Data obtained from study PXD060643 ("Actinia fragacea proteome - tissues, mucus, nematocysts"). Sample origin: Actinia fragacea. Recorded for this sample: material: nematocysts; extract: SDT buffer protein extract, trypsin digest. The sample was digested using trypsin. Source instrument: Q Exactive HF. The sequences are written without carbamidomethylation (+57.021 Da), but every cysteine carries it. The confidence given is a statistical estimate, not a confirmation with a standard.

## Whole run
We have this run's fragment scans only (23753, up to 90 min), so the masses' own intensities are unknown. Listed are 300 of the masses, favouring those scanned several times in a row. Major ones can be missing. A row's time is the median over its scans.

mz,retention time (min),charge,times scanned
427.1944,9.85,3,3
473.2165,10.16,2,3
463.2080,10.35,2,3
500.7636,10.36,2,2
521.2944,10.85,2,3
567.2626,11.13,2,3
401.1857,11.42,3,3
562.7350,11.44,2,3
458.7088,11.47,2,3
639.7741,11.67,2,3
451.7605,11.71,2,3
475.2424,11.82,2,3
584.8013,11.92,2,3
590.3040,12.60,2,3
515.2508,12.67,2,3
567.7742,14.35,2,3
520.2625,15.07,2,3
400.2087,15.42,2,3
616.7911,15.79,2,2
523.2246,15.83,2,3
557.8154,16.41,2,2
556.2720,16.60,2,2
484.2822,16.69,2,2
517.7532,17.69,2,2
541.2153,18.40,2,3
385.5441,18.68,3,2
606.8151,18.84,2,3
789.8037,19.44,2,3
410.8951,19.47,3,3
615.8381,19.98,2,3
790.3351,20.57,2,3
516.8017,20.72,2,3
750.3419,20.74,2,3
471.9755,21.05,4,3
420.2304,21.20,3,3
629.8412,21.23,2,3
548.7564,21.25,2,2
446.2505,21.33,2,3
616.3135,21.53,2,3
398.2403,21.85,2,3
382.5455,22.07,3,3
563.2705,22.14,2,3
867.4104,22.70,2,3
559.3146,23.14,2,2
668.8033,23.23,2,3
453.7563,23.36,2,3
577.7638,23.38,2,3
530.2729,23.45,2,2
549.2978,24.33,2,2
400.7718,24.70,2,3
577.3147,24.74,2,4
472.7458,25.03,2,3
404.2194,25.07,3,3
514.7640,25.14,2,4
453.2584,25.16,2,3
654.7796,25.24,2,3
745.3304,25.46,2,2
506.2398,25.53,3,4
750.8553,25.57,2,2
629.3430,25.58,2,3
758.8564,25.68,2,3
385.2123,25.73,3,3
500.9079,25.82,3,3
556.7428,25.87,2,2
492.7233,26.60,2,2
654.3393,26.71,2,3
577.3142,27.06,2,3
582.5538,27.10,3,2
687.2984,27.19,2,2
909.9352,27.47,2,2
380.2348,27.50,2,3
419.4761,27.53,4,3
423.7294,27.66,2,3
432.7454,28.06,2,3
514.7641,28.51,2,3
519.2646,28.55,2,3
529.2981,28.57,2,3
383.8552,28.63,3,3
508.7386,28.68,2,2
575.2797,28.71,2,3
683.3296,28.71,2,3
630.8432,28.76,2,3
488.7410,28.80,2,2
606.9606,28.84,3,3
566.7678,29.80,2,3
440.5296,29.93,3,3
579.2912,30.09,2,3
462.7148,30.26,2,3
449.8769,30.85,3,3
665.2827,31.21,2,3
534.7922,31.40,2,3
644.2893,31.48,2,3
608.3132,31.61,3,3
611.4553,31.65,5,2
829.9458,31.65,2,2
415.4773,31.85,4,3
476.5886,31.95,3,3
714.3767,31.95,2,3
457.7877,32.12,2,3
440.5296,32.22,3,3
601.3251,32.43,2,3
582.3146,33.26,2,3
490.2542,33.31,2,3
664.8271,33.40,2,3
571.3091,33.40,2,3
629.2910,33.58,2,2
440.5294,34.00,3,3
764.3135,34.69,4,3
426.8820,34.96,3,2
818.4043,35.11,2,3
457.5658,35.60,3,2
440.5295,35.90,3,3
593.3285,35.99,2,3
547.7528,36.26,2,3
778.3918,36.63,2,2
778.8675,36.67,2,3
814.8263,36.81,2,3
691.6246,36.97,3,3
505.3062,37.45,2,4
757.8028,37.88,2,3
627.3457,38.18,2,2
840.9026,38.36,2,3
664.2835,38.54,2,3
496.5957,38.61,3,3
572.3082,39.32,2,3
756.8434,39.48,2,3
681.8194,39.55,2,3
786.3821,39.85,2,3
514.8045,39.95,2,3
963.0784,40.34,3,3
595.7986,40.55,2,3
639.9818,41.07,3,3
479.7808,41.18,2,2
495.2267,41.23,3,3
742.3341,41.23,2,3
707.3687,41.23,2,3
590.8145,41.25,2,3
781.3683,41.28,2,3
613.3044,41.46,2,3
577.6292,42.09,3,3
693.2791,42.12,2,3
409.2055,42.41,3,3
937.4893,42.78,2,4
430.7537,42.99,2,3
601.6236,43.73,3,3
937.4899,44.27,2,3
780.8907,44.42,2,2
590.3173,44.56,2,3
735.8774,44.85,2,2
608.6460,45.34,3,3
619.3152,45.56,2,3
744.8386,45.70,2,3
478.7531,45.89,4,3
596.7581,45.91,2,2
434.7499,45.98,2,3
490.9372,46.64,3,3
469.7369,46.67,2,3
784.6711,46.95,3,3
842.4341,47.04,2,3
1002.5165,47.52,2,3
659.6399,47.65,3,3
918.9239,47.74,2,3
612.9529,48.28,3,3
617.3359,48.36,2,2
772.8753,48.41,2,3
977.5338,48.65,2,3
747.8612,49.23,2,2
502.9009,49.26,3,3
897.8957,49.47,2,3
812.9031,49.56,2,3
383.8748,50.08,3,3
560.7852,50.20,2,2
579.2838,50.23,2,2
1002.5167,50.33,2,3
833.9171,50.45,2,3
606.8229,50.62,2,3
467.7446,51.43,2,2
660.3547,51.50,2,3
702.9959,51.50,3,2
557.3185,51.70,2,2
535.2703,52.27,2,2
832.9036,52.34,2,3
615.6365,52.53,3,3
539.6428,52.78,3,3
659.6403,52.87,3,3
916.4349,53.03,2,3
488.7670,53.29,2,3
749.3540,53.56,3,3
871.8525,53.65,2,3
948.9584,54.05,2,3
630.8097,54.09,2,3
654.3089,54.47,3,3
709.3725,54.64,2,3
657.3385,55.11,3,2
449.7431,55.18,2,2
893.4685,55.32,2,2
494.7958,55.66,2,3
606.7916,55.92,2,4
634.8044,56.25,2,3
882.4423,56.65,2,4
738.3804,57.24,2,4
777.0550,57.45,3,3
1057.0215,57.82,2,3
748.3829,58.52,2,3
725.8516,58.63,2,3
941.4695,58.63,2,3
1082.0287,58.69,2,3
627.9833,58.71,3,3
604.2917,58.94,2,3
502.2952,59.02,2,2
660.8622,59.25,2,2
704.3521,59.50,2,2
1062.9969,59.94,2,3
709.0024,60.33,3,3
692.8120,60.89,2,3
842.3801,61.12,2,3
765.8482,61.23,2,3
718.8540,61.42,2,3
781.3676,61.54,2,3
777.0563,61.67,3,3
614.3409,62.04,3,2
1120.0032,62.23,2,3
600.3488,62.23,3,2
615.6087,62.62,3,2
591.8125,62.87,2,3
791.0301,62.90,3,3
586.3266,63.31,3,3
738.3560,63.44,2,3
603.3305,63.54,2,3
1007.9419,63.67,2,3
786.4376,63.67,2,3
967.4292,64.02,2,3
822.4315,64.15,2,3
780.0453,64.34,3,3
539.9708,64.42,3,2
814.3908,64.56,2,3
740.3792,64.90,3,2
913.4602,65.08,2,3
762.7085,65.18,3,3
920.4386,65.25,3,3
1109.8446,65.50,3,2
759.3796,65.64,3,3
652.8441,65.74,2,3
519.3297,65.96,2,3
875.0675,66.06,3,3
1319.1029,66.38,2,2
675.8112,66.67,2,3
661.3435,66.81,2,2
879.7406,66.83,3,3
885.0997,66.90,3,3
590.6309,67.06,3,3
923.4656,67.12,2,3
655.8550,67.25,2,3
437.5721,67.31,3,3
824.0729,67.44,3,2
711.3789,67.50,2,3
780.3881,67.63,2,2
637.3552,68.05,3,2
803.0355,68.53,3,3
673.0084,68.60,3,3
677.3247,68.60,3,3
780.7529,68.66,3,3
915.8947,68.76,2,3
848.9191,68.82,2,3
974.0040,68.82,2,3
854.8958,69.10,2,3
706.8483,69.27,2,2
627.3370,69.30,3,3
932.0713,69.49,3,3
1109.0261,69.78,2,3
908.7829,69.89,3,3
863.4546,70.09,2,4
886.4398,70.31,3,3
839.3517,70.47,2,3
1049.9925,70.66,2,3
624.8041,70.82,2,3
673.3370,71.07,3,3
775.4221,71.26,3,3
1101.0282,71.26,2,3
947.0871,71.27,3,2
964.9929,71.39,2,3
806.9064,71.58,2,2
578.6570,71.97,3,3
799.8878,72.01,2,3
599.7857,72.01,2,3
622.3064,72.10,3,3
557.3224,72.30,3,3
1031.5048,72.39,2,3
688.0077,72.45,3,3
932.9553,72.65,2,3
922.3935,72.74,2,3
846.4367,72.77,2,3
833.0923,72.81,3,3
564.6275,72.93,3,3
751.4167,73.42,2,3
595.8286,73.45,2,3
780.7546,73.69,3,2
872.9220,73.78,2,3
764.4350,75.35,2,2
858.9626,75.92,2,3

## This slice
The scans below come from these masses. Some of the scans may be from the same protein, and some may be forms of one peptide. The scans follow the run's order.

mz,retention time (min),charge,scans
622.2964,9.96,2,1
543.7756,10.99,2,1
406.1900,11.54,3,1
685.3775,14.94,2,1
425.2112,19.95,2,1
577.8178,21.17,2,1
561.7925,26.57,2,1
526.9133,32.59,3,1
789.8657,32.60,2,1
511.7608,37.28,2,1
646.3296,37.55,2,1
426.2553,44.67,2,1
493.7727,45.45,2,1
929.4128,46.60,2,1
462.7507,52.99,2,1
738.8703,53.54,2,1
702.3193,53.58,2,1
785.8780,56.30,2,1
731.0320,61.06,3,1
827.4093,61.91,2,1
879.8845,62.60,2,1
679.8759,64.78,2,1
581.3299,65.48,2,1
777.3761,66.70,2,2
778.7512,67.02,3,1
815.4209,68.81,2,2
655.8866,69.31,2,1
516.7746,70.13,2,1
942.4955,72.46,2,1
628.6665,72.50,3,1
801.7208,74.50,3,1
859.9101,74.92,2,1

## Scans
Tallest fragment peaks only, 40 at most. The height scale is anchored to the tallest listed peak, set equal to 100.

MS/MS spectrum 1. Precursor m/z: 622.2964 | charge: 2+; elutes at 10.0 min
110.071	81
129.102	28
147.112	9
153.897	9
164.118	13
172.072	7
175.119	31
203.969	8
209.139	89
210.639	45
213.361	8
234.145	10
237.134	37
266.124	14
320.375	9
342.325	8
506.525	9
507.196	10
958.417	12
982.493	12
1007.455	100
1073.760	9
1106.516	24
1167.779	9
Ion assignments: 175.119: y_1, 1007.455: y_8, 1106.516: y_9, 237.134: b_2, 209.139: a_2, 110.071: immonium H
First choice: HVSTQQCLDR [70%]
Protein: Polypeptide N-acetylgalactosaminyltransferase (LOC116289043, A0A6P8H5X9, Actinia tenebrosa), if the peptide is right

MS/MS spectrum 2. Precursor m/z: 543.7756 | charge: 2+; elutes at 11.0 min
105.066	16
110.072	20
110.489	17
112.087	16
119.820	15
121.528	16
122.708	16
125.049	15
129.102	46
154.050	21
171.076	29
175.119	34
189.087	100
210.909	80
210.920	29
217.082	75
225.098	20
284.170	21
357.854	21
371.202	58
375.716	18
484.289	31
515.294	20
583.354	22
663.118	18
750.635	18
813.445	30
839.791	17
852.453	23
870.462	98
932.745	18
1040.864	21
Ion assignments: 284.170: y_2, 371.202: y_3, 484.289: y_4, 583.354: y_5, 813.445: y_7, 870.462: y_8, 217.082: b_2, 129.102: y_1-H2O, 852.453: y_8-H2O, 189.087: a_2, 225.098: SH internal, 110.072: immonium H
First choice: SEGTEVISHK [99%]
Protein: Coatomer subunit delta (LOC116287257, A0A6P8H2C2, Actinia tenebrosa)

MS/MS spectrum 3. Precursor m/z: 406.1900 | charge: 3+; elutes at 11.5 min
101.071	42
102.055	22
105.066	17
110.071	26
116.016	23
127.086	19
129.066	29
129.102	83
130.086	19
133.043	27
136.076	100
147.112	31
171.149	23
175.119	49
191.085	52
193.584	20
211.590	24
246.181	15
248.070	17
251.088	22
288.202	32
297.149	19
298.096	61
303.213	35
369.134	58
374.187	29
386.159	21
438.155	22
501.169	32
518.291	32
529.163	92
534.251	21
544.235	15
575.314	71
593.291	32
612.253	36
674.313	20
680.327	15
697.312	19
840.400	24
Ion assignments: 147.112: y_1, 246.181: y_2, 518.291: y_5, 575.314: y_6, 298.096: b_2, 369.134: b_3, 529.163: b_4, 129.102: y_1-H2O, 130.086: y_1-NH3, 133.043: a_1, 501.169: a_4, 110.071: immonium H
First choice: CHACIGGTNVK [99%]
Protein: RNA helicase (LOC116293930, A0A6P8HNP3, Actinia tenebrosa)

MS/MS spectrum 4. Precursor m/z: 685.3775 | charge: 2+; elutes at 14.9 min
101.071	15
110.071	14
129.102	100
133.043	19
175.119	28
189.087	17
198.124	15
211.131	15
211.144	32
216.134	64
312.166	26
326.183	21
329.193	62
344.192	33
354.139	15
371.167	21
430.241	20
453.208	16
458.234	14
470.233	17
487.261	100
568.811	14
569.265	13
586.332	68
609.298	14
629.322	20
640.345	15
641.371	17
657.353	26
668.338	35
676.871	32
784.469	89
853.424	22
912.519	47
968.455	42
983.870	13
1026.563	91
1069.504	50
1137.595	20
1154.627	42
Ion assignments: 175.119: y_1, 329.193: y_3, 430.241: y_4, 487.261: y_5, 586.332: y_6, 784.469: y_8, 912.519: y_9, 1026.563: y_10, 1154.627: y_11, 216.134: b_2, 344.192: b_3, 458.234: b_4, 312.166: y_3-NH3, 470.233: y_5-NH3, 1137.595: y_11-NH3, 568.811: y_11-H2O++, 198.124: b_2-H2O, 326.183: b_3-H2O, 569.265: b_5-NH3, 668.338: b_6-NH3, 676.871: precursor-NH3++, 371.167: QNQ internal, 101.071: immonium Q
First choice: SKQNQVVVGTPGR [90%]
Protein: RNA helicase (LOC116293930, A0A6P8HNP3, Actinia tenebrosa)

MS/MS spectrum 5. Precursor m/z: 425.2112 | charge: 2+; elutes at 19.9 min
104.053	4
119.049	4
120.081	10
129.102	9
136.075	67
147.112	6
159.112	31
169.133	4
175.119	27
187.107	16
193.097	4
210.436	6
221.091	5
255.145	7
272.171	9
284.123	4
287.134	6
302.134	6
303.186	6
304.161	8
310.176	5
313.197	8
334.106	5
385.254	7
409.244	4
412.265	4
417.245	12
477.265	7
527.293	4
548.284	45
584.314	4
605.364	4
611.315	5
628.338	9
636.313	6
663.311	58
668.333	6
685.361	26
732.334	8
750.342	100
Ion assignments: 175.119: y_1, 304.161: y_2, 417.245: y_3, 548.284: y_4, 663.311: y_5, 750.342: y_6, 187.107: b_2, 302.134: b_3, 287.134: y_2-NH3, 732.334: y_6-H2O, 284.123: b_3-H2O, 159.112: a_2, 334.106: SDM internal, 104.053: immonium M
First choice: VSDMIER [99%]
Protein: RNA helicase (LOC116293930, A0A6P8HNP3, Actinia tenebrosa)

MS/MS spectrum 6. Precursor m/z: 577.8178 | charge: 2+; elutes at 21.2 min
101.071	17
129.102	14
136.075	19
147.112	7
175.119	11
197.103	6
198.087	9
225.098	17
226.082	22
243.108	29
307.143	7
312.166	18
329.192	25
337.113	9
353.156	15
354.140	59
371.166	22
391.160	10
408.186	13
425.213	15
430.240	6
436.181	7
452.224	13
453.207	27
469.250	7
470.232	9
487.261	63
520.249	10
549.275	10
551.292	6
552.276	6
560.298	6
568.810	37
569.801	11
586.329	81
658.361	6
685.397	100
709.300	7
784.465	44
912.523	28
Relative to scan 4, this peptide measures about 215.12 Da lighter. Recurring here: scan 4's y_1, y_3, y_4, y_5, y_6, y_8 and y_9. Shifted by that mass: scan 4's b_4 to 243.108 (b_2 here).
Ion assignments: 175.119: y_1, 329.192: y_3, 430.240: y_4, 487.261: y_5, 586.329: y_6, 685.397: y_7, 784.465: y_8, 912.523: y_9, 243.108: b_2, 371.166: b_3, 470.232: b_4, 312.166: y_3-NH3, 469.250: y_5-H2O, 225.098: b_2-H2O, 226.082: b_2-NH3, 353.156: b_3-H2O, 354.140: b_3-NH3, 452.224: b_4-H2O, 453.207: b_4-NH3, 551.292: b_5-H2O, 552.276: b_5-NH3, 101.071: a_1, 568.810: precursor-H2O++
First choice: QNQVVVGTPGR [99%]
Protein: RNA helicase (LOC116293930, A0A6P8HNP3, Actinia tenebrosa)

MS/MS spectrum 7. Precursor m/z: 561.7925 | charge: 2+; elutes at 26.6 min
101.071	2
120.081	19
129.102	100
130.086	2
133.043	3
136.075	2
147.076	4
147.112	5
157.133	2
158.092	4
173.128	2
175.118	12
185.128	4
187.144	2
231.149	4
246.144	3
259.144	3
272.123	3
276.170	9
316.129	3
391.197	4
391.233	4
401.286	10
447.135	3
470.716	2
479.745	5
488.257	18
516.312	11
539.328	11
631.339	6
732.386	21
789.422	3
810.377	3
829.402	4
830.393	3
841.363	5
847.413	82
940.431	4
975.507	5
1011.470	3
Ion assignments: 175.118: y_1, 401.286: y_3, 516.312: y_4, 631.339: y_5, 732.386: y_6, 847.413: y_7, 975.507: y_8, 488.257: y_8++, 276.170: b_2, 391.197: b_3, 158.092: y_1-NH3, 829.402: y_7-H2O, 830.393: y_7-NH3, 479.745: y_8-NH3++, 259.144: b_2-NH3, 447.135: DTDD internal, 120.081: immonium F
First choice: FKDTDDIIR [99%]
Protein: Aldehyde dehydrogenase, mitochondrial-like (LOC116289167, A0A6P8H691, Actinia tenebrosa)

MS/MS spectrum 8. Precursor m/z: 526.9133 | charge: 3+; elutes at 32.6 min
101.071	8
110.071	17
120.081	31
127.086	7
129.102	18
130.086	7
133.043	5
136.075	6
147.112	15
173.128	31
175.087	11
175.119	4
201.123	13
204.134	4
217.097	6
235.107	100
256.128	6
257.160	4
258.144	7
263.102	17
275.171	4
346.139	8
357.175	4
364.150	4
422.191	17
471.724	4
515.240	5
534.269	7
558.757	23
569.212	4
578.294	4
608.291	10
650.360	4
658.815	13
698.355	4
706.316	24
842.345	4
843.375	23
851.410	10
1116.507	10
Ion assignments: 147.112: y_1, 275.171: y_2, 534.269: y_4, 706.316: y_6, 843.375: y_7, 422.191: y_7++, 471.724: y_8++, 515.240: y_9++, 1116.507: y_10, 558.757: y_10++, 608.291: y_11++, 658.815: y_12++, 263.102: b_2, 364.150: b_3, 129.102: y_1-H2O, 130.086: y_1-NH3, 257.160: y_2-H2O, 258.144: y_2-NH3, 346.139: b_3-H2O, 235.107: a_2, 173.128: TV-CO internal, 201.123: TV internal, 101.071: immonium Q, 110.071: immonium H, 120.081: immonium F
First choice: DFTVSSVHGDMQQK [99%]
Protein: RNA helicase (LOC116293930, A0A6P8HNP3, Actinia tenebrosa)

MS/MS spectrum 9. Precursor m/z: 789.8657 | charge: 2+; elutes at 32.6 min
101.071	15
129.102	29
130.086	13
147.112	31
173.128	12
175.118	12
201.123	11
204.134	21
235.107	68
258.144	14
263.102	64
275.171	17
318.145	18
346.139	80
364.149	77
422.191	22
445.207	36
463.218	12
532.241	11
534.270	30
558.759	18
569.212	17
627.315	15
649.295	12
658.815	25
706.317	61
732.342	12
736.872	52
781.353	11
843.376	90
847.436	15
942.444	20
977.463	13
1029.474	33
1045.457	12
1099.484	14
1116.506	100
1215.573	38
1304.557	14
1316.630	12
The same neutral mass as scan 8, at another charge and at about the same time. The peaks in common include scan 8's y_2, y_4, y_6, y_7, y_7++, y_10, y_10++ and y_12++.
Ion assignments: 147.112: y_1, 275.171: y_2, 534.270: y_4, 649.295: y_5, 706.317: y_6, 843.376: y_7, 422.191: y_7++, 942.444: y_8, 1029.474: y_9, 1116.506: y_10, 558.759: y_10++, 1215.573: y_11, 1316.630: y_12, 658.815: y_12++, 732.342: y_13++, 263.102: b_2, 364.149: b_3, 463.218: b_4, 1045.457: b_10, 1304.557: b_12, 129.102: y_1-H2O, 130.086: y_1-NH3, 258.144: y_2-NH3, 1099.484: y_10-NH3, 346.139: b_3-H2O, 445.207: b_4-H2O, 532.241: b_5-H2O, 235.107: a_2, 781.353: precursor-NH3++, 173.128: TV-CO internal, 201.123: TV internal, 101.071: immonium Q
First choice: DFTVSSVHGDMQQK [99%]
Protein: RNA helicase (LOC116293930, A0A6P8HNP3, Actinia tenebrosa)

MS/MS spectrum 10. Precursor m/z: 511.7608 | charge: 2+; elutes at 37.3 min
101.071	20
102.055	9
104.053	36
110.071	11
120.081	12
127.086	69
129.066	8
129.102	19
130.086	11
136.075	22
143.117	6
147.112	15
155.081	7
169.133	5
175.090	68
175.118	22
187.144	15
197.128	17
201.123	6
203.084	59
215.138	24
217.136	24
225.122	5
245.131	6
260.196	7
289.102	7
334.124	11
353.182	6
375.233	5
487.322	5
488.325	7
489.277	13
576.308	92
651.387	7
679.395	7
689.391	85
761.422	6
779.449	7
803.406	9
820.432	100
Ion assignments: 175.118: y_1, 375.233: y_3, 489.277: y_4, 576.308: y_5, 689.391: y_6, 820.432: y_7, 203.084: b_2, 334.124: b_3, 803.406: y_7-NH3, 175.090: a_2, 201.123: LS internal, 217.136: ML-CO internal, 245.131: ML internal, 104.053: immonium M
First choice: AMMLSNSLR [99%]
Protein: Aldehyde dehydrogenase, mitochondrial-like (LOC116289167, A0A6P8H691, Actinia tenebrosa)

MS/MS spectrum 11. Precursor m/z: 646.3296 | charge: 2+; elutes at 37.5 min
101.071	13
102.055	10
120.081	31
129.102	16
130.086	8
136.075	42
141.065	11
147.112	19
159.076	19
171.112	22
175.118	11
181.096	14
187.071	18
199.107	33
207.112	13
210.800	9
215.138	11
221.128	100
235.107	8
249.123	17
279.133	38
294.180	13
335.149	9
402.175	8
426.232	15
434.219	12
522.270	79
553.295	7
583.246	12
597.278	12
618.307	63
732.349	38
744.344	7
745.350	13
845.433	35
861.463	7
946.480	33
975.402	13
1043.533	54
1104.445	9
Ion assignments: 147.112: y_1, 434.219: y_4, 618.307: y_6, 732.349: y_7, 845.433: y_8, 946.480: y_9, 1043.533: y_10, 522.270: y_10++, 249.123: b_2, 129.102: y_1-H2O, 130.086: y_1-NH3, 221.128: a_2, 141.065: TG-H2O internal, 159.076: TG internal, 171.112: PT-CO internal, 181.096: PT-H2O internal, 187.071: GE internal, 199.107: PT internal, 215.138: TI internal, 426.232: PTIN internal, 102.055: immonium E, 120.081: immonium F
First choice: TFPTINPSTGEK [99%]
Protein: Aldehyde dehydrogenase, mitochondrial-like (LOC116289167, A0A6P8H691, Actinia tenebrosa)

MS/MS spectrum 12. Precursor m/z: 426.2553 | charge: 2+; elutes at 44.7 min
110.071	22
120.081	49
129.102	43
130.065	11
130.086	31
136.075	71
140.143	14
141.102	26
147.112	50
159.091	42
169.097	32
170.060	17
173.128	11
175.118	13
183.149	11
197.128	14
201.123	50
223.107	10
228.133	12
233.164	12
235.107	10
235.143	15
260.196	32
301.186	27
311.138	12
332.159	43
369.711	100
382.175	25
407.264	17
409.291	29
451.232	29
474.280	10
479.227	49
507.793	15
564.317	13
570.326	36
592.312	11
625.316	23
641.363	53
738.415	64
Ion assignments: 147.112: y_1, 260.196: y_2, 407.264: y_3, 570.326: y_4, 641.363: y_5, 738.415: y_6, 369.711: y_6++, 592.312: b_5, 129.102: y_1-H2O, 130.086: y_1-NH3, 183.149: a_2, 564.317: a_5, 141.102: PA-CO internal, 169.097: PA internal, 235.107: AY internal, 311.138: YF internal, 332.159: PAY internal, 382.175: AYF internal, 479.227: PAYF internal, 120.081: immonium F, 136.075: immonium Y
First choice: IPAYFIK [99%]
Protein: Valine--tRNA ligase (LOC116300703, A0A6P8IFF6, Actinia tenebrosa)

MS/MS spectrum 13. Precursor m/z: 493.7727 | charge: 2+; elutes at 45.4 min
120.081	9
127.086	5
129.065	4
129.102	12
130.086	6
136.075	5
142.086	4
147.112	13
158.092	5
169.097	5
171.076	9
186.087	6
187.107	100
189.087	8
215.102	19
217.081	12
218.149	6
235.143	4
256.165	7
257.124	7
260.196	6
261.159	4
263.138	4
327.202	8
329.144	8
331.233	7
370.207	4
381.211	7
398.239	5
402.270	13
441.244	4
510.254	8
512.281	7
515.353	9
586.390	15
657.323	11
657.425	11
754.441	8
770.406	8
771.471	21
Ion assignments: 147.112: y_1, 260.196: y_2, 331.233: y_3, 187.107: b_2, 381.211: b_4, 129.102: y_1-H2O, 130.086: y_1-NH3, 169.097: b_2-H2O, 256.165: a_3
First choice: SVPPM[Oxidation]QALK [65%]
Protein: VWFA and cache domain-containing protein 1-like (LOC116293443, A0A6P8HVW0, Actinia tenebrosa), if the peptide is right
Probable second peptide in the scan: DVNAAIAAIK, charge 2, m/z 493.29; its peaks: 215.102: b_2, 329.144: b_3, 402.270: y_4, 515.353: y_5, 586.390: y_6, 657.425: y_7, 771.471: y_8

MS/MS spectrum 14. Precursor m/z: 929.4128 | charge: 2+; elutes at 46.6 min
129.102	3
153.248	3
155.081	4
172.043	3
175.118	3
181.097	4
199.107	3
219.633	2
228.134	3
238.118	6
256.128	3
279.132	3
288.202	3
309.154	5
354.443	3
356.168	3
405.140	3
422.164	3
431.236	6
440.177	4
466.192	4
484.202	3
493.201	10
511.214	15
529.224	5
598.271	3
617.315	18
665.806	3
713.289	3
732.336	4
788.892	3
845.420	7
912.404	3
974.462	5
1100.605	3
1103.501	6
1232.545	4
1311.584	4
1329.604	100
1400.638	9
Ion assignments: 175.118: y_1, 431.236: y_3, 617.315: y_4, 732.336: y_5, 845.420: y_6, 974.462: y_7, 1103.501: y_8, 1232.545: y_9, 1329.604: y_10, 1400.638: y_11, 529.224: b_6, 1311.584: y_10-H2O, 440.177: b_5-H2O, 511.214: b_6-H2O, 155.081: GP internal, 181.097: PT-H2O internal, 199.107: PT internal, 238.118: GPT-H2O internal, 256.128: GPT internal, 598.271: PEEEI internal
First choice: SDGPTAPEEEIDWQQR [99%]
Protein: VWFA domain-containing protein (LOC116307829, A0A6P8J883, Actinia tenebrosa)

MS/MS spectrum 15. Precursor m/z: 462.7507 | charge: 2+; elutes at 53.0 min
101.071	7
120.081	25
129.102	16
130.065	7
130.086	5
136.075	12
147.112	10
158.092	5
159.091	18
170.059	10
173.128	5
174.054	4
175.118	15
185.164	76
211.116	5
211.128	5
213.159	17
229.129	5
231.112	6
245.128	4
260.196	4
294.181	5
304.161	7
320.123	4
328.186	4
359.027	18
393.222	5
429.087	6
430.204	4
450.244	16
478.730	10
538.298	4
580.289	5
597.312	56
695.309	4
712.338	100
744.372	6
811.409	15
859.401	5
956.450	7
Ion assignments: 175.118: y_1, 393.222: y_3, 450.244: y_4, 597.312: y_5, 712.338: y_6, 811.409: y_7, 213.159: b_2, 328.186: b_3, 158.092: y_1-NH3, 229.129: y_2-NH3, 580.289: y_5-NH3, 695.309: y_6-NH3, 185.164: a_2, 320.123: DFG internal, 120.081: immonium F
First choice: LVDFGFAR [99%]
Protein: Ribosomal protein S6 kinase (LOC116307045, A0A6P8J0Q4, Actinia tenebrosa)

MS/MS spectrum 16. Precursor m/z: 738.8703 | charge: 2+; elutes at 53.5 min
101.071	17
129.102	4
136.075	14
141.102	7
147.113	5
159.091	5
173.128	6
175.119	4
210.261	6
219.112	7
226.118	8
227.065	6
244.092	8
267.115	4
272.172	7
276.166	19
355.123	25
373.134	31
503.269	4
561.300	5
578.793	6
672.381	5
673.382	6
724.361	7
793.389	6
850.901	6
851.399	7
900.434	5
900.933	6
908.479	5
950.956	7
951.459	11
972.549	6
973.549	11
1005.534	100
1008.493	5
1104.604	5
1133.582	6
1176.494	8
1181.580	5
Ion assignments: 175.119: y_1, 276.166: y_2, 561.300: y_5, 724.361: y_6, 908.479: y_8, 1005.534: y_9, 503.269: y_9++, 1104.604: y_10, 373.134: b_3, 227.065: b_2-H2O, 355.123: b_3-H2O, 244.092: DQ internal, 101.071: immonium Q, 136.075: immonium Y
First choice: EDQVPALYGIDTR [99%]
Protein: Carbamoyl-phosphate synthase [ammonia], mitochondrial-like (LOC116298025, A0A6P8I0U7, Actinia tenebrosa)

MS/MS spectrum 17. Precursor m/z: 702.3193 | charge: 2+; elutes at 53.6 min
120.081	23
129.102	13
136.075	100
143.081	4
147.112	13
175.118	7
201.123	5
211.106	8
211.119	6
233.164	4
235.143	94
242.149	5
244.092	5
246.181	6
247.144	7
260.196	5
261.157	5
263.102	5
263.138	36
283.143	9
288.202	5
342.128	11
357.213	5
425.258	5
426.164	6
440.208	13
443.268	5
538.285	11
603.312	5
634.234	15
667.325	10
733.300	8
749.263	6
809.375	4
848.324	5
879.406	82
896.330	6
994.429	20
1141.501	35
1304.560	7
Ion assignments: 147.112: y_1, 246.181: y_2, 538.285: y_4, 667.325: y_5, 879.406: y_7, 440.208: y_7++, 994.429: y_8, 1141.501: y_9, 1304.560: y_10, 263.138: b_2, 129.102: y_1-H2O, 357.213: y_3-H2O, 235.143: a_2, 263.102: FD internal, 342.128: PDE internal, 426.164: YFD internal, 634.234: PDEYE internal, 733.300: PDEYEV internal, 120.081: immonium F, 136.075: immonium Y
First choice: VYFDPDEYEVK [99%]
Protein: Sodium/calcium exchanger 1-like (LOC116300535, A0A6P8IEH8, Actinia tenebrosa)

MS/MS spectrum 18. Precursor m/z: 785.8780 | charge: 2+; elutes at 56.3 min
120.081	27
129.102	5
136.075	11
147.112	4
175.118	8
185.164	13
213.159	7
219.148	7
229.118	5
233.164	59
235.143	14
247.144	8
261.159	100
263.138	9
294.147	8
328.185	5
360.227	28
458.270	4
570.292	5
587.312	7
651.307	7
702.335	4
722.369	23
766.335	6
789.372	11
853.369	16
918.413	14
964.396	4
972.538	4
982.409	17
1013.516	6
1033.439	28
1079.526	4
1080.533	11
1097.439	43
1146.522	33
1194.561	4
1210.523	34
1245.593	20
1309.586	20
Ion assignments: 175.118: y_1, 651.307: y_5, 766.335: y_6, 853.369: y_7, 982.409: y_8, 1097.439: y_9, 1210.523: y_10, 1309.586: y_11, 261.159: b_2, 360.227: b_3, 458.270: y_4-CH4SO, 587.312: y_5-CH4SO, 702.335: y_6-CH4SO, 789.372: y_7-CH4SO, 918.413: y_8-CH4SO, 964.396: y_8-H2O, 1033.439: y_9-CH4SO, 1146.522: y_10-CH4SO, 1245.593: y_11-CH4SO, 233.164: a_2, 185.164: VL-CO internal, 213.159: VL internal, 219.148: FV-CO internal, 229.118: LD internal, 247.144: FV internal, 328.185: VLD internal, 120.081: immonium F
First choice: IFVLDESDEM[Oxidation]LSR as its M+1 isotope [99%]
Protein: RNA helicase (LOC116293930, A0A6P8HNP3, Actinia tenebrosa)

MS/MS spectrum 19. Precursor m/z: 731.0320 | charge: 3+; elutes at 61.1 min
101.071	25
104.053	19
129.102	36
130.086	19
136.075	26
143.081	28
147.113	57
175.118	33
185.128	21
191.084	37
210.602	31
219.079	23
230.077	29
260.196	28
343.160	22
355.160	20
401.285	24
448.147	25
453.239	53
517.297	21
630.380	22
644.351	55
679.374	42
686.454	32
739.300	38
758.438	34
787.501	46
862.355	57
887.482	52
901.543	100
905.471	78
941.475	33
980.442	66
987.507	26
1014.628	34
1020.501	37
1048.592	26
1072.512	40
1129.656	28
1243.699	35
Ion assignments: 147.113: y_1, 679.374: y_7, 905.471: y_9, 453.239: y_9++, 1020.501: y_10, 941.475: b_8, 1072.512: b_9, 129.102: y_1-H2O, 130.086: y_1-NH3, 104.053: immonium M
First choice: KLPIVCDDMVDPEFGTGAVK [90%]
Protein: Valine--tRNA ligase (LOC116300703, A0A6P8IFF6, Actinia tenebrosa)
Probable second peptide in the scan: SMNDLNTTAILLR, charge 2, m/z 731.39; its peaks: 175.118: y_1, 219.079: b_2, 401.285: y_3, 448.147: b_4, 686.454: y_6, 787.501: y_7, 901.543: y_8, 1014.628: y_9, 1129.656: y_10, 1243.699: y_11

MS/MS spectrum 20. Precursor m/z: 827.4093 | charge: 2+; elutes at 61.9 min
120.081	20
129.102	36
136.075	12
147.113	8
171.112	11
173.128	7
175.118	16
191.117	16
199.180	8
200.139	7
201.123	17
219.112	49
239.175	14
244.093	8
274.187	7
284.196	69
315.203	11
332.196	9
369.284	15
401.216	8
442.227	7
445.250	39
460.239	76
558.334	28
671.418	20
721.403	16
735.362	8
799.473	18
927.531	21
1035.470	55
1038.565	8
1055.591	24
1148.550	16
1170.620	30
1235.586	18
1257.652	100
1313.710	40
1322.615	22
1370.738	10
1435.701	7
Ion assignments: 147.113: y_1, 460.239: y_4, 735.362: y_6, 1035.470: y_9, 1148.550: y_10, 1235.586: y_11, 1322.615: y_12, 1435.701: y_13, 219.112: b_2, 332.196: b_3, 129.102: y_1-H2O, 442.227: y_4-H2O, 401.216: b_4-H2O, 191.117: a_2, 120.081: immonium F
First choice: FALSSLGNEFQPSEK [99%]
Protein: Valine--tRNA ligase (LOC116300703, A0A6P8IFF6, Actinia tenebrosa)

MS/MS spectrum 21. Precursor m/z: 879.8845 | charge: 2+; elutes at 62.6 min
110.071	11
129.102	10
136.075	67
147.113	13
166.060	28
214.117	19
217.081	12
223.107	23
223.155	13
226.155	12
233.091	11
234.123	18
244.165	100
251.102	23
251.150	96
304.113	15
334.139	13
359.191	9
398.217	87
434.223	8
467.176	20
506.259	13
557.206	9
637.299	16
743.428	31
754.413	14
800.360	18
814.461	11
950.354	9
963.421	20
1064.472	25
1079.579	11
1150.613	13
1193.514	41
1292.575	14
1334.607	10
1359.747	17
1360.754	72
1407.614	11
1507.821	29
Ion assignments: 147.113: y_1, 244.165: y_2, 359.191: y_3, 506.259: y_4, 637.299: y_5, 800.360: y_6, 963.421: y_7, 1064.472: y_8, 1193.514: y_9, 1292.575: y_10, 1407.614: y_11, 251.102: b_2, 467.176: b_4, 129.102: y_1-H2O, 226.155: y_2-H2O, 233.091: b_2-H2O, 334.139: b_3-H2O, 223.107: a_2, 217.081: TD internal, 304.113: STD internal, 557.206: YMFD internal, 136.075: immonium Y
First choice: YSTDVETYYMFDPK [99%]
Protein: VWFA domain-containing protein (LOC116307829, A0A6P8J883, Actinia tenebrosa)
Probable second peptide in the scan: IHFPLATYAPVISAEK, charge 2, m/z 878.98; its peaks: 251.150: b_2, 398.217: b_3, 434.223: y_4, 743.428: y_7, 814.461: y_8, 1359.747: y_13

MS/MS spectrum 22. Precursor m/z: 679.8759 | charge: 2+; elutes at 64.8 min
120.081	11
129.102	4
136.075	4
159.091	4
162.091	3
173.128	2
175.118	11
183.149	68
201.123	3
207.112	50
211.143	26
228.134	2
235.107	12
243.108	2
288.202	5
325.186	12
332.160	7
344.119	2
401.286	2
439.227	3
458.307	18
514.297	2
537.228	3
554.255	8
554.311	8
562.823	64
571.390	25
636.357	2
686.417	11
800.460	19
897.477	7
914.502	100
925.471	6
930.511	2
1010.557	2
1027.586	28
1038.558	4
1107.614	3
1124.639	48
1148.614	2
Ion assignments: 175.118: y_1, 288.202: y_2, 401.286: y_3, 458.307: y_4, 571.390: y_5, 686.417: y_6, 800.460: y_7, 914.502: y_8, 1027.586: y_9, 514.297: y_9++, 1124.639: y_10, 562.823: y_10++, 636.357: y_11++, 235.107: b_2, 332.160: b_3, 897.477: y_8-NH3, 1010.557: y_9-NH3, 1107.614: y_10-NH3, 554.311: y_10-NH3++, 207.112: a_2, 183.149: PI-CO internal, 211.143: PI internal, 228.134: IN internal, 325.186: PIN internal, 344.119: NND internal, 439.227: PINN internal, 554.255: PINND internal, 120.081: immonium F
First choice: SFPINNDIGLLR [99%]
Protein: Coatomer subunit delta (LOC116287257, A0A6P8H2C2, Actinia tenebrosa)

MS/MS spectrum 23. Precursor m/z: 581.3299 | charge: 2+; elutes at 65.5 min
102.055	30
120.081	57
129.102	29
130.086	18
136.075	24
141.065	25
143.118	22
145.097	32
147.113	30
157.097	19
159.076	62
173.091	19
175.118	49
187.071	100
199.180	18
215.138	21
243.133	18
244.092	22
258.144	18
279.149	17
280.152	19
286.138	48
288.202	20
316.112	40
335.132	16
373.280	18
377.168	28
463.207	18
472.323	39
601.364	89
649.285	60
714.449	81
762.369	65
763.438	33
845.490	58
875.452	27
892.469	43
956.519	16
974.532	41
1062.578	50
Ion assignments: 147.113: y_1, 373.280: y_3, 763.438: y_6, 892.469: y_7, 1062.578: y_9, 157.097: b_2, 130.086: y_1-NH3, 875.452: y_7-NH3, 129.102: a_2, 102.055: immonium E, 120.081: immonium F
First choice: VGLENFELLK [99%]
Protein: Ribosomal protein S6 kinase (LOC116307045, A0A6P8J0Q4, Actinia tenebrosa)
Probable second peptide in the scan: DGLLLWCQR, charge 2, m/z 580.80; its peaks: 175.118: y_1, 286.138: b_3, 463.207: y_3, 649.285: y_4, 762.369: y_5

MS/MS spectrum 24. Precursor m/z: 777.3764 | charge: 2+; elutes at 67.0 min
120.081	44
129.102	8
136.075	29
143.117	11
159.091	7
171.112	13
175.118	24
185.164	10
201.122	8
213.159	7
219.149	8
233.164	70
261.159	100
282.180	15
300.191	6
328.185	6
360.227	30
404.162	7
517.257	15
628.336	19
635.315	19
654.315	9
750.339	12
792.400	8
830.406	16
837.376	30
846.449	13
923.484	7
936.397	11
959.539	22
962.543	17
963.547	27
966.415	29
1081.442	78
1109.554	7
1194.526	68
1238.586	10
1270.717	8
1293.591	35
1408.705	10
Ion assignments: 175.118: y_1, 635.315: y_5, 750.339: y_6, 837.376: y_7, 966.415: y_8, 1081.442: y_9, 1194.526: y_10, 1293.591: y_11, 261.159: b_2, 360.227: b_3, 233.164: a_2, 185.164: VL-CO internal, 201.122: LS internal, 213.159: VL internal, 328.185: VLD internal, 120.081: immonium F
First choice: IFVLDESDEMLSR [99%]
Protein: RNA helicase (LOC116293930, A0A6P8HNP3, Actinia tenebrosa)

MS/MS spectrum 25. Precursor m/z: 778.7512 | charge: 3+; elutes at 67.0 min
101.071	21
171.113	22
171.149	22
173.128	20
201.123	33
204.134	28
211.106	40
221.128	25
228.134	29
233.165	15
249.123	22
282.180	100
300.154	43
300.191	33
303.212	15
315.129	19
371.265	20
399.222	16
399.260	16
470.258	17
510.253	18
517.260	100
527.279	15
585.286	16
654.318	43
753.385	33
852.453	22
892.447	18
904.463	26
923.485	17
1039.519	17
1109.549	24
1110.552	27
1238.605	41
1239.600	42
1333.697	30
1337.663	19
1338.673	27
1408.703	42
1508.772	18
Ion assignments: 204.134: y_2, 517.260: y_5, 654.318: y_6, 753.385: y_7, 852.453: y_8, 923.485: y_9, 1109.549: y_11, 1238.605: y_12, 1337.663: y_13, 1408.703: y_14, 201.123: b_2, 300.191: b_3, 399.260: b_4, 282.180: b_3-H2O, 173.128: a_2, 371.265: a_4, 171.113: VA internal, 228.134: VQ internal, 300.154: GEL internal, 315.129: QGE internal, 399.222: GELV internal, 101.071: immonium Q, 1110.552: y_11 isotope, 1239.600: y_12 isotope, 1338.673: y_13 isotope
First choice: LSVVQGELVAVEAN[Deamidated]AVVHPTDGK as its M+1 isotope [90%]
Protein: Core histone macro-H2A.1-like (LOC116294174, A0A6P8HPR2, Actinia tenebrosa)

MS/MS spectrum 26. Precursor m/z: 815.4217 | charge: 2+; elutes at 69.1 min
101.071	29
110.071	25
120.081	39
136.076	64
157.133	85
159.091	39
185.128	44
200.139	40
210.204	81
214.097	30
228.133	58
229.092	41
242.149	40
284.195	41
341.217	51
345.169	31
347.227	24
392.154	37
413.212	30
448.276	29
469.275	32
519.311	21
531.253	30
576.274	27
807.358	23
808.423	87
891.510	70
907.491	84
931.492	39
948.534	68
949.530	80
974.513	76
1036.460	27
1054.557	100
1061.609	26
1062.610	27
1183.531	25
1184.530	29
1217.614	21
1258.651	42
Ion assignments: 347.227: y_3, 448.276: y_4, 519.311: y_5, 808.423: y_8, 907.491: y_9, 1054.557: y_10, 1217.614: y_11, 185.128: b_2, 413.212: b_4, 576.274: b_5, 157.133: a_2, 392.154: NNY internal, 120.081: immonium F, 136.076: immonium Y
First choice: AINNYFVSAMATSIK [99%]
Protein: Core histone macro-H2A.1-like (LOC116294174, A0A6P8HPR2, Actinia tenebrosa)

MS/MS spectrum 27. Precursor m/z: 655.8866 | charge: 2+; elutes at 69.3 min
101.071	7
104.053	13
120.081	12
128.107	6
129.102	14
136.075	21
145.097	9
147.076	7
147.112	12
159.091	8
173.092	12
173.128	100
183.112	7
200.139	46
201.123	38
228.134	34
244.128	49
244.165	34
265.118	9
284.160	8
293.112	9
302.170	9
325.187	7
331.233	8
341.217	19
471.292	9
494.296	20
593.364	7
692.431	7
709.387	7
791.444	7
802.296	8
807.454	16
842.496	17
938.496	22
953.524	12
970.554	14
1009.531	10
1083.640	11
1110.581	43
Ion assignments: 147.112: y_1, 244.165: y_2, 842.496: y_8, 970.554: y_9, 1083.640: y_10, 228.134: b_2, 341.217: b_3, 129.102: y_1-H2O, 953.524: y_9-NH3, 200.139: a_2, 101.071: immonium Q
First choice: NLIQGLLTVDPK [90%]
Protein: Ribosomal protein S6 kinase (LOC116307045, A0A6P8J0Q4, Actinia tenebrosa)
Probable second peptide in the scan: TVTAMDVVYALK, charge 2, m/z 655.86; its peaks: 201.123: b_2, 302.170: b_3, 331.233: y_3, 494.296: y_4, 593.364: y_5, 692.431: y_6, 807.454: y_7, 938.496: y_8, 1009.531: y_9, 1110.581: y_10

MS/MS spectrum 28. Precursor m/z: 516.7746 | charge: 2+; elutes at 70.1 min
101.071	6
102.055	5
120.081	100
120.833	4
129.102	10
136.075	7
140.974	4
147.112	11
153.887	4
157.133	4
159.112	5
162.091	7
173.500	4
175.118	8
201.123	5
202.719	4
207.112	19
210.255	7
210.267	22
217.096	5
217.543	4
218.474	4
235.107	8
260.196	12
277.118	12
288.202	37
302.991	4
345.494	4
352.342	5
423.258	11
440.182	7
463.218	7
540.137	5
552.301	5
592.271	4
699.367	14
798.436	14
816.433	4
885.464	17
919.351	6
Ion assignments: 147.112: y_1, 260.196: y_2, 423.258: y_3, 552.301: y_4, 699.367: y_5, 798.436: y_6, 885.464: y_7, 235.107: b_2, 129.102: y_1-H2O, 217.096: b_2-H2O, 592.271: b_5-H2O, 207.112: a_2, 277.118: FE internal, 440.182: FEY internal, 463.218: SVFE internal, 102.055: immonium E, 120.081: immonium F, 136.075: immonium Y
First choice: FSVFEYLK [99%]
Protein: Citrate transport protein (LOC116303326, A0A6P8IQL3, Actinia tenebrosa)

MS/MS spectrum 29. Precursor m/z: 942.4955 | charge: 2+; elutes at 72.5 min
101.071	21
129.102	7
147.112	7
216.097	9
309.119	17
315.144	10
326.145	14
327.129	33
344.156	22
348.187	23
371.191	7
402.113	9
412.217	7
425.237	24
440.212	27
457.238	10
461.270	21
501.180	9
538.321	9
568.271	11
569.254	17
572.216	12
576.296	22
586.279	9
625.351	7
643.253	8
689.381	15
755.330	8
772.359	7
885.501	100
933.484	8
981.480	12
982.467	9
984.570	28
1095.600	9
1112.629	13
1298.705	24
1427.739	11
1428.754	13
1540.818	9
Ion assignments: 147.112: y_1, 348.187: y_3, 461.270: y_4, 576.296: y_5, 689.381: y_6, 885.501: y_8, 984.570: y_9, 1112.629: y_10, 1298.705: y_11, 1427.739: y_12, 1540.818: y_13, 216.097: b_2, 344.156: b_3, 457.238: b_4, 586.279: b_5, 772.359: b_6, 129.102: y_1-H2O, 1095.600: y_10-NH3, 326.145: b_3-H2O, 327.129: b_3-NH3, 440.212: b_4-NH3, 568.271: b_5-H2O, 569.254: b_5-NH3, 755.330: b_6-NH3, 981.480: b_8-H2O, 982.467: b_8-NH3, 101.071: a_1, 933.484: precursor-H2O++, 315.144: WQ internal, 371.191: QLE internal, 425.237: PVID internal, 538.321: PVIDI internal, 625.351: PVIDIS internal, 1428.754: y_12 isotope
First choice: QSQLEWQVPVIDISNK [99%]
Protein: Coatomer subunit delta (LOC116287257, A0A6P8H2C2, Actinia tenebrosa)

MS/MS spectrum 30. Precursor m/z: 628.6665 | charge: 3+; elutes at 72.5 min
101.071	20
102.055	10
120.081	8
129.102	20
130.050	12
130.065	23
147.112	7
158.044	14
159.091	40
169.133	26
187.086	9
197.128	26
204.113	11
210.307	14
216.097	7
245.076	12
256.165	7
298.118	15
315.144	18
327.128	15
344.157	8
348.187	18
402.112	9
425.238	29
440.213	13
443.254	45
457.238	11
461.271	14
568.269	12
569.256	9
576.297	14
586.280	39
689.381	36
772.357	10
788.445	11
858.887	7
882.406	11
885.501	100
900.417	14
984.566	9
The same neutral mass as scan 29, at another charge and at about the same time. Shared peaks include that scan's b_6, y_1, y_3, y_4, y_5, y_6, y_8 and y_9.
Ion assignments: 147.112: y_1, 348.187: y_3, 461.271: y_4, 576.297: y_5, 689.381: y_6, 788.445: y_7, 885.501: y_8, 443.254: y_8++, 984.566: y_9, 216.097: b_2, 344.157: b_3, 457.238: b_4, 586.280: b_5, 772.357: b_6, 900.417: b_7, 129.102: y_1-H2O, 327.128: b_3-NH3, 440.213: b_4-NH3, 568.269: b_5-H2O, 569.256: b_5-NH3, 882.406: b_7-H2O, 101.071: a_1, 169.133: VP-CO internal, 197.128: VP internal, 315.144: WQ internal, 425.238: PVID internal, 102.055: immonium E, 159.091: immonium W
First choice: QSQLEWQVPVIDISNK [99%]
Protein: Coatomer subunit delta (LOC116287257, A0A6P8H2C2, Actinia tenebrosa)

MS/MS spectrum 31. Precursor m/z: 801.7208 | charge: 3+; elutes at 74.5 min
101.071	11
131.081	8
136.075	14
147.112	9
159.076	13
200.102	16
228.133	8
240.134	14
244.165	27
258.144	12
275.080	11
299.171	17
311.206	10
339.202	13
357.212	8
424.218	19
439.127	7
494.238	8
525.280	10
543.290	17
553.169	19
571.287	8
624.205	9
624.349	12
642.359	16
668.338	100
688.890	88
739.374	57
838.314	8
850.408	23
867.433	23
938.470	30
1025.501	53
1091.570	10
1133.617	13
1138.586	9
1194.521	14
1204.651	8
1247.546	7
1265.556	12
Ion assignments: 147.112: y_1, 424.218: y_4, 571.287: y_5, 668.338: y_6, 739.374: y_7, 867.433: y_8, 938.470: y_9, 1025.501: y_10, 1138.586: y_11, 258.144: b_3, 357.212: b_4, 543.290: b_5, 642.359: b_6, 1194.521: b_10, 1265.556: b_11, 850.408: y_8-NH3, 240.134: b_3-H2O, 339.202: b_4-H2O, 525.280: b_5-H2O, 624.349: b_6-H2O, 1247.546: b_11-H2O, 131.081: GT-CO internal, 159.076: GT internal, 200.102: AQ internal, 275.080: NC internal, 439.127: CYD internal, 553.169: NCYD internal, 101.071: immonium Q, 136.075: immonium Y
First choice: VGTVWVNCYDALSAQAPFGGYK [99%]
Protein: Aldehyde dehydrogenase, mitochondrial-like (LOC116289167, A0A6P8H691, Actinia tenebrosa)

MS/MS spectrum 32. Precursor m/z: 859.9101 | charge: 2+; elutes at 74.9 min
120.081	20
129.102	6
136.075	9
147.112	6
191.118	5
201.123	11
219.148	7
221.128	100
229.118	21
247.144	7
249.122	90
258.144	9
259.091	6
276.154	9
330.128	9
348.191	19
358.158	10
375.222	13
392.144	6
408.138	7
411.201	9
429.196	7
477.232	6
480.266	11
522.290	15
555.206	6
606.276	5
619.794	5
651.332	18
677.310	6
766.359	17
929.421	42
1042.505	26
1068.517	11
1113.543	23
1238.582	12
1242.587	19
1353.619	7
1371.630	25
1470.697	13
Ion assignments: 147.112: y_1, 276.154: y_2, 375.222: y_3, 522.290: y_4, 651.332: y_5, 766.359: y_6, 929.421: y_7, 1042.505: y_8, 1113.543: y_9, 1242.587: y_10, 1371.630: y_11, 1470.697: y_12, 249.122: b_2, 348.191: b_3, 477.232: b_4, 606.276: b_5, 677.310: b_6, 129.102: y_1-H2O, 258.144: y_2-H2O, 1353.619: y_11-H2O, 221.128: a_2, 201.123: VE-CO internal, 219.148: FV-CO internal, 229.118: VE internal, 247.144: FV internal, 259.091: EE internal, 330.128: EEA internal, 358.158: VEE internal, 392.144: DEF internal, 408.138: YDE internal, 429.196: VEEA internal, 555.206: YDEF internal, 120.081: immonium F, 136.075: immonium Y
First choice: TFVEEAIYDEFVEK [99%]
Protein: Aldehyde dehydrogenase, mitochondrial-like (LOC116289167, A0A6P8H691, Actinia tenebrosa)

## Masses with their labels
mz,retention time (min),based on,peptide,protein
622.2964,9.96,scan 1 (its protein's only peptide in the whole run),HVSTQQCLDR (uncertain),"Polypeptide N-acetylgalactosaminyltransferase (A0A6P8H5X9), if the peptide is right (rests on one peptide)"
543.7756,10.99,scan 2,SEGTEVISHK,Coatomer subunit delta (A0A6P8H2C2)
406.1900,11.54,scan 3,CHACIGGTNVK,RNA helicase (A0A6P8HNP3)
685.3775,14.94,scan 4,SKQNQVVVGTPGR,RNA helicase (A0A6P8HNP3)
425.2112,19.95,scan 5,VSDMIER,RNA helicase (A0A6P8HNP3)
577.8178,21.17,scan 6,QNQVVVGTPGR,RNA helicase (A0A6P8HNP3)
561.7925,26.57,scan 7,FKDTDDIIR,"Aldehyde dehydrogenase, mitochondrial-like (A0A6P8H691)"
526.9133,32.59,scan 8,DFTVSSVHGDMQQK,RNA helicase (A0A6P8HNP3)
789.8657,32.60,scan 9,DFTVSSVHGDMQQK,RNA helicase (A0A6P8HNP3)
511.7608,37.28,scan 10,AMMLSNSLR,"Aldehyde dehydrogenase, mitochondrial-like (A0A6P8H691)"
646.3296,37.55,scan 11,TFPTINPSTGEK,"Aldehyde dehydrogenase, mitochondrial-like (A0A6P8H691)"
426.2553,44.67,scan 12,IPAYFIK,Valine--tRNA ligase (A0A6P8IFF6)
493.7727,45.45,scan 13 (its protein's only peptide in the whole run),SVPPM[Oxidation]QALK (uncertain),"VWFA and cache domain-containing protein 1-like (A0A6P8HVW0), if the peptide is right (rests on one peptide)"
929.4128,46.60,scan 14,SDGPTAPEEEIDWQQR,VWFA domain-containing protein (A0A6P8J883)
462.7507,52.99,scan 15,LVDFGFAR,Ribosomal protein S6 kinase (A0A6P8J0Q4)
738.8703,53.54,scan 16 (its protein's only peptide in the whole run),EDQVPALYGIDTR,"Carbamoyl-phosphate synthase [ammonia], mitochondrial-like (A0A6P8I0U7) (rests on one peptide)"
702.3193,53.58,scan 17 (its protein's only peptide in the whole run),VYFDPDEYEVK,Sodium/calcium exchanger 1-like (A0A6P8IEH8) (rests on one peptide)
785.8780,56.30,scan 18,IFVLDESDEM[Oxidation]LSR as its M+1 isotope,RNA helicase (A0A6P8HNP3)
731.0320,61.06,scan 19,KLPIVCDDMVDPEFGTGAVK,Valine--tRNA ligase (A0A6P8IFF6)
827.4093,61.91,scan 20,FALSSLGNEFQPSEK,Valine--tRNA ligase (A0A6P8IFF6)
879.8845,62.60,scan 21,YSTDVETYYMFDPK,VWFA domain-containing protein (A0A6P8J883)
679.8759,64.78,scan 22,SFPINNDIGLLR,Coatomer subunit delta (A0A6P8H2C2)
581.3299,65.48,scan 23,VGLENFELLK,Ribosomal protein S6 kinase (A0A6P8J0Q4)
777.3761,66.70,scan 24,IFVLDESDEMLSR,RNA helicase (A0A6P8HNP3)
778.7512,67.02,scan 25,LSVVQGELVAVEAN[Deamidated]AVVHPTDGK as its M+1 isotope,Core histone macro-H2A.1-like (A0A6P8HPR2)
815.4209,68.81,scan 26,AINNYFVSAMATSIK,Core histone macro-H2A.1-like (A0A6P8HPR2)
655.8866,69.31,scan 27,NLIQGLLTVDPK,Ribosomal protein S6 kinase (A0A6P8J0Q4)
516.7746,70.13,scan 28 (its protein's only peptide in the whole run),FSVFEYLK,Citrate transport protein (A0A6P8IQL3) (rests on one peptide)
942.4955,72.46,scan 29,QSQLEWQVPVIDISNK,Coatomer subunit delta (A0A6P8H2C2)
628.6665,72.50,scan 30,QSQLEWQVPVIDISNK,Coatomer subunit delta (A0A6P8H2C2)
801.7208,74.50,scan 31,VGTVWVNCYDALSAQAPFGGYK,"Aldehyde dehydrogenase, mitochondrial-like (A0A6P8H691)"
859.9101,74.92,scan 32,TFVEEAIYDEFVEK,"Aldehyde dehydrogenase, mitochondrial-like (A0A6P8H691)"

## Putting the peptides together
- Scans 2, 22, 29 and 30: 3 peptides of Coatomer subunit delta (LOC116287257, A0A6P8H2C2, Actinia tenebrosa). These scans cover residues 251-260, 356-367 and 439-454 of its 515 residues.
- Scans 3, 4, 5, 6, 8, 9, 18 and 24: 6 peptides of RNA helicase (LOC116293930, A0A6P8HNP3, Actinia tenebrosa). These scans cover residues 137-147, 155-174, 184-196 and 302-315 of its 412 residues.
- Scans 7, 10, 11, 31 and 32: 5 peptides of Aldehyde dehydrogenase, mitochondrial-like (LOC116289167, A0A6P8H691, Actinia tenebrosa). These scans cover residues 60-71, 332-345, 434-442 and 463-493 of its 524 residues.
- Scans 12, 19 and 20: 3 peptides of Valine--tRNA ligase (LOC116300703, A0A6P8IFF6, Actinia tenebrosa). These scans cover residues 401-420, 566-572 and 794-808 of its 1096 residues.
- Scans 14 and 21: 2 peptides of VWFA domain-containing protein (LOC116307829, A0A6P8J883, Actinia tenebrosa). These scans cover residues 150-163 and 220-235 of its 491 residues.
- Scans 15, 23 and 27: 3 peptides of Ribosomal protein S6 kinase (LOC116307045, A0A6P8J0Q4, Actinia tenebrosa). These scans cover residues 29-38, 536-543 and 638-649 of its 755 residues.
- Scans 25 and 26: 2 peptides of Core histone macro-H2A.1-like (LOC116294174, A0A6P8HPR2, Actinia tenebrosa). These scans cover residues 200-222 and 336-350 of its 374 residues.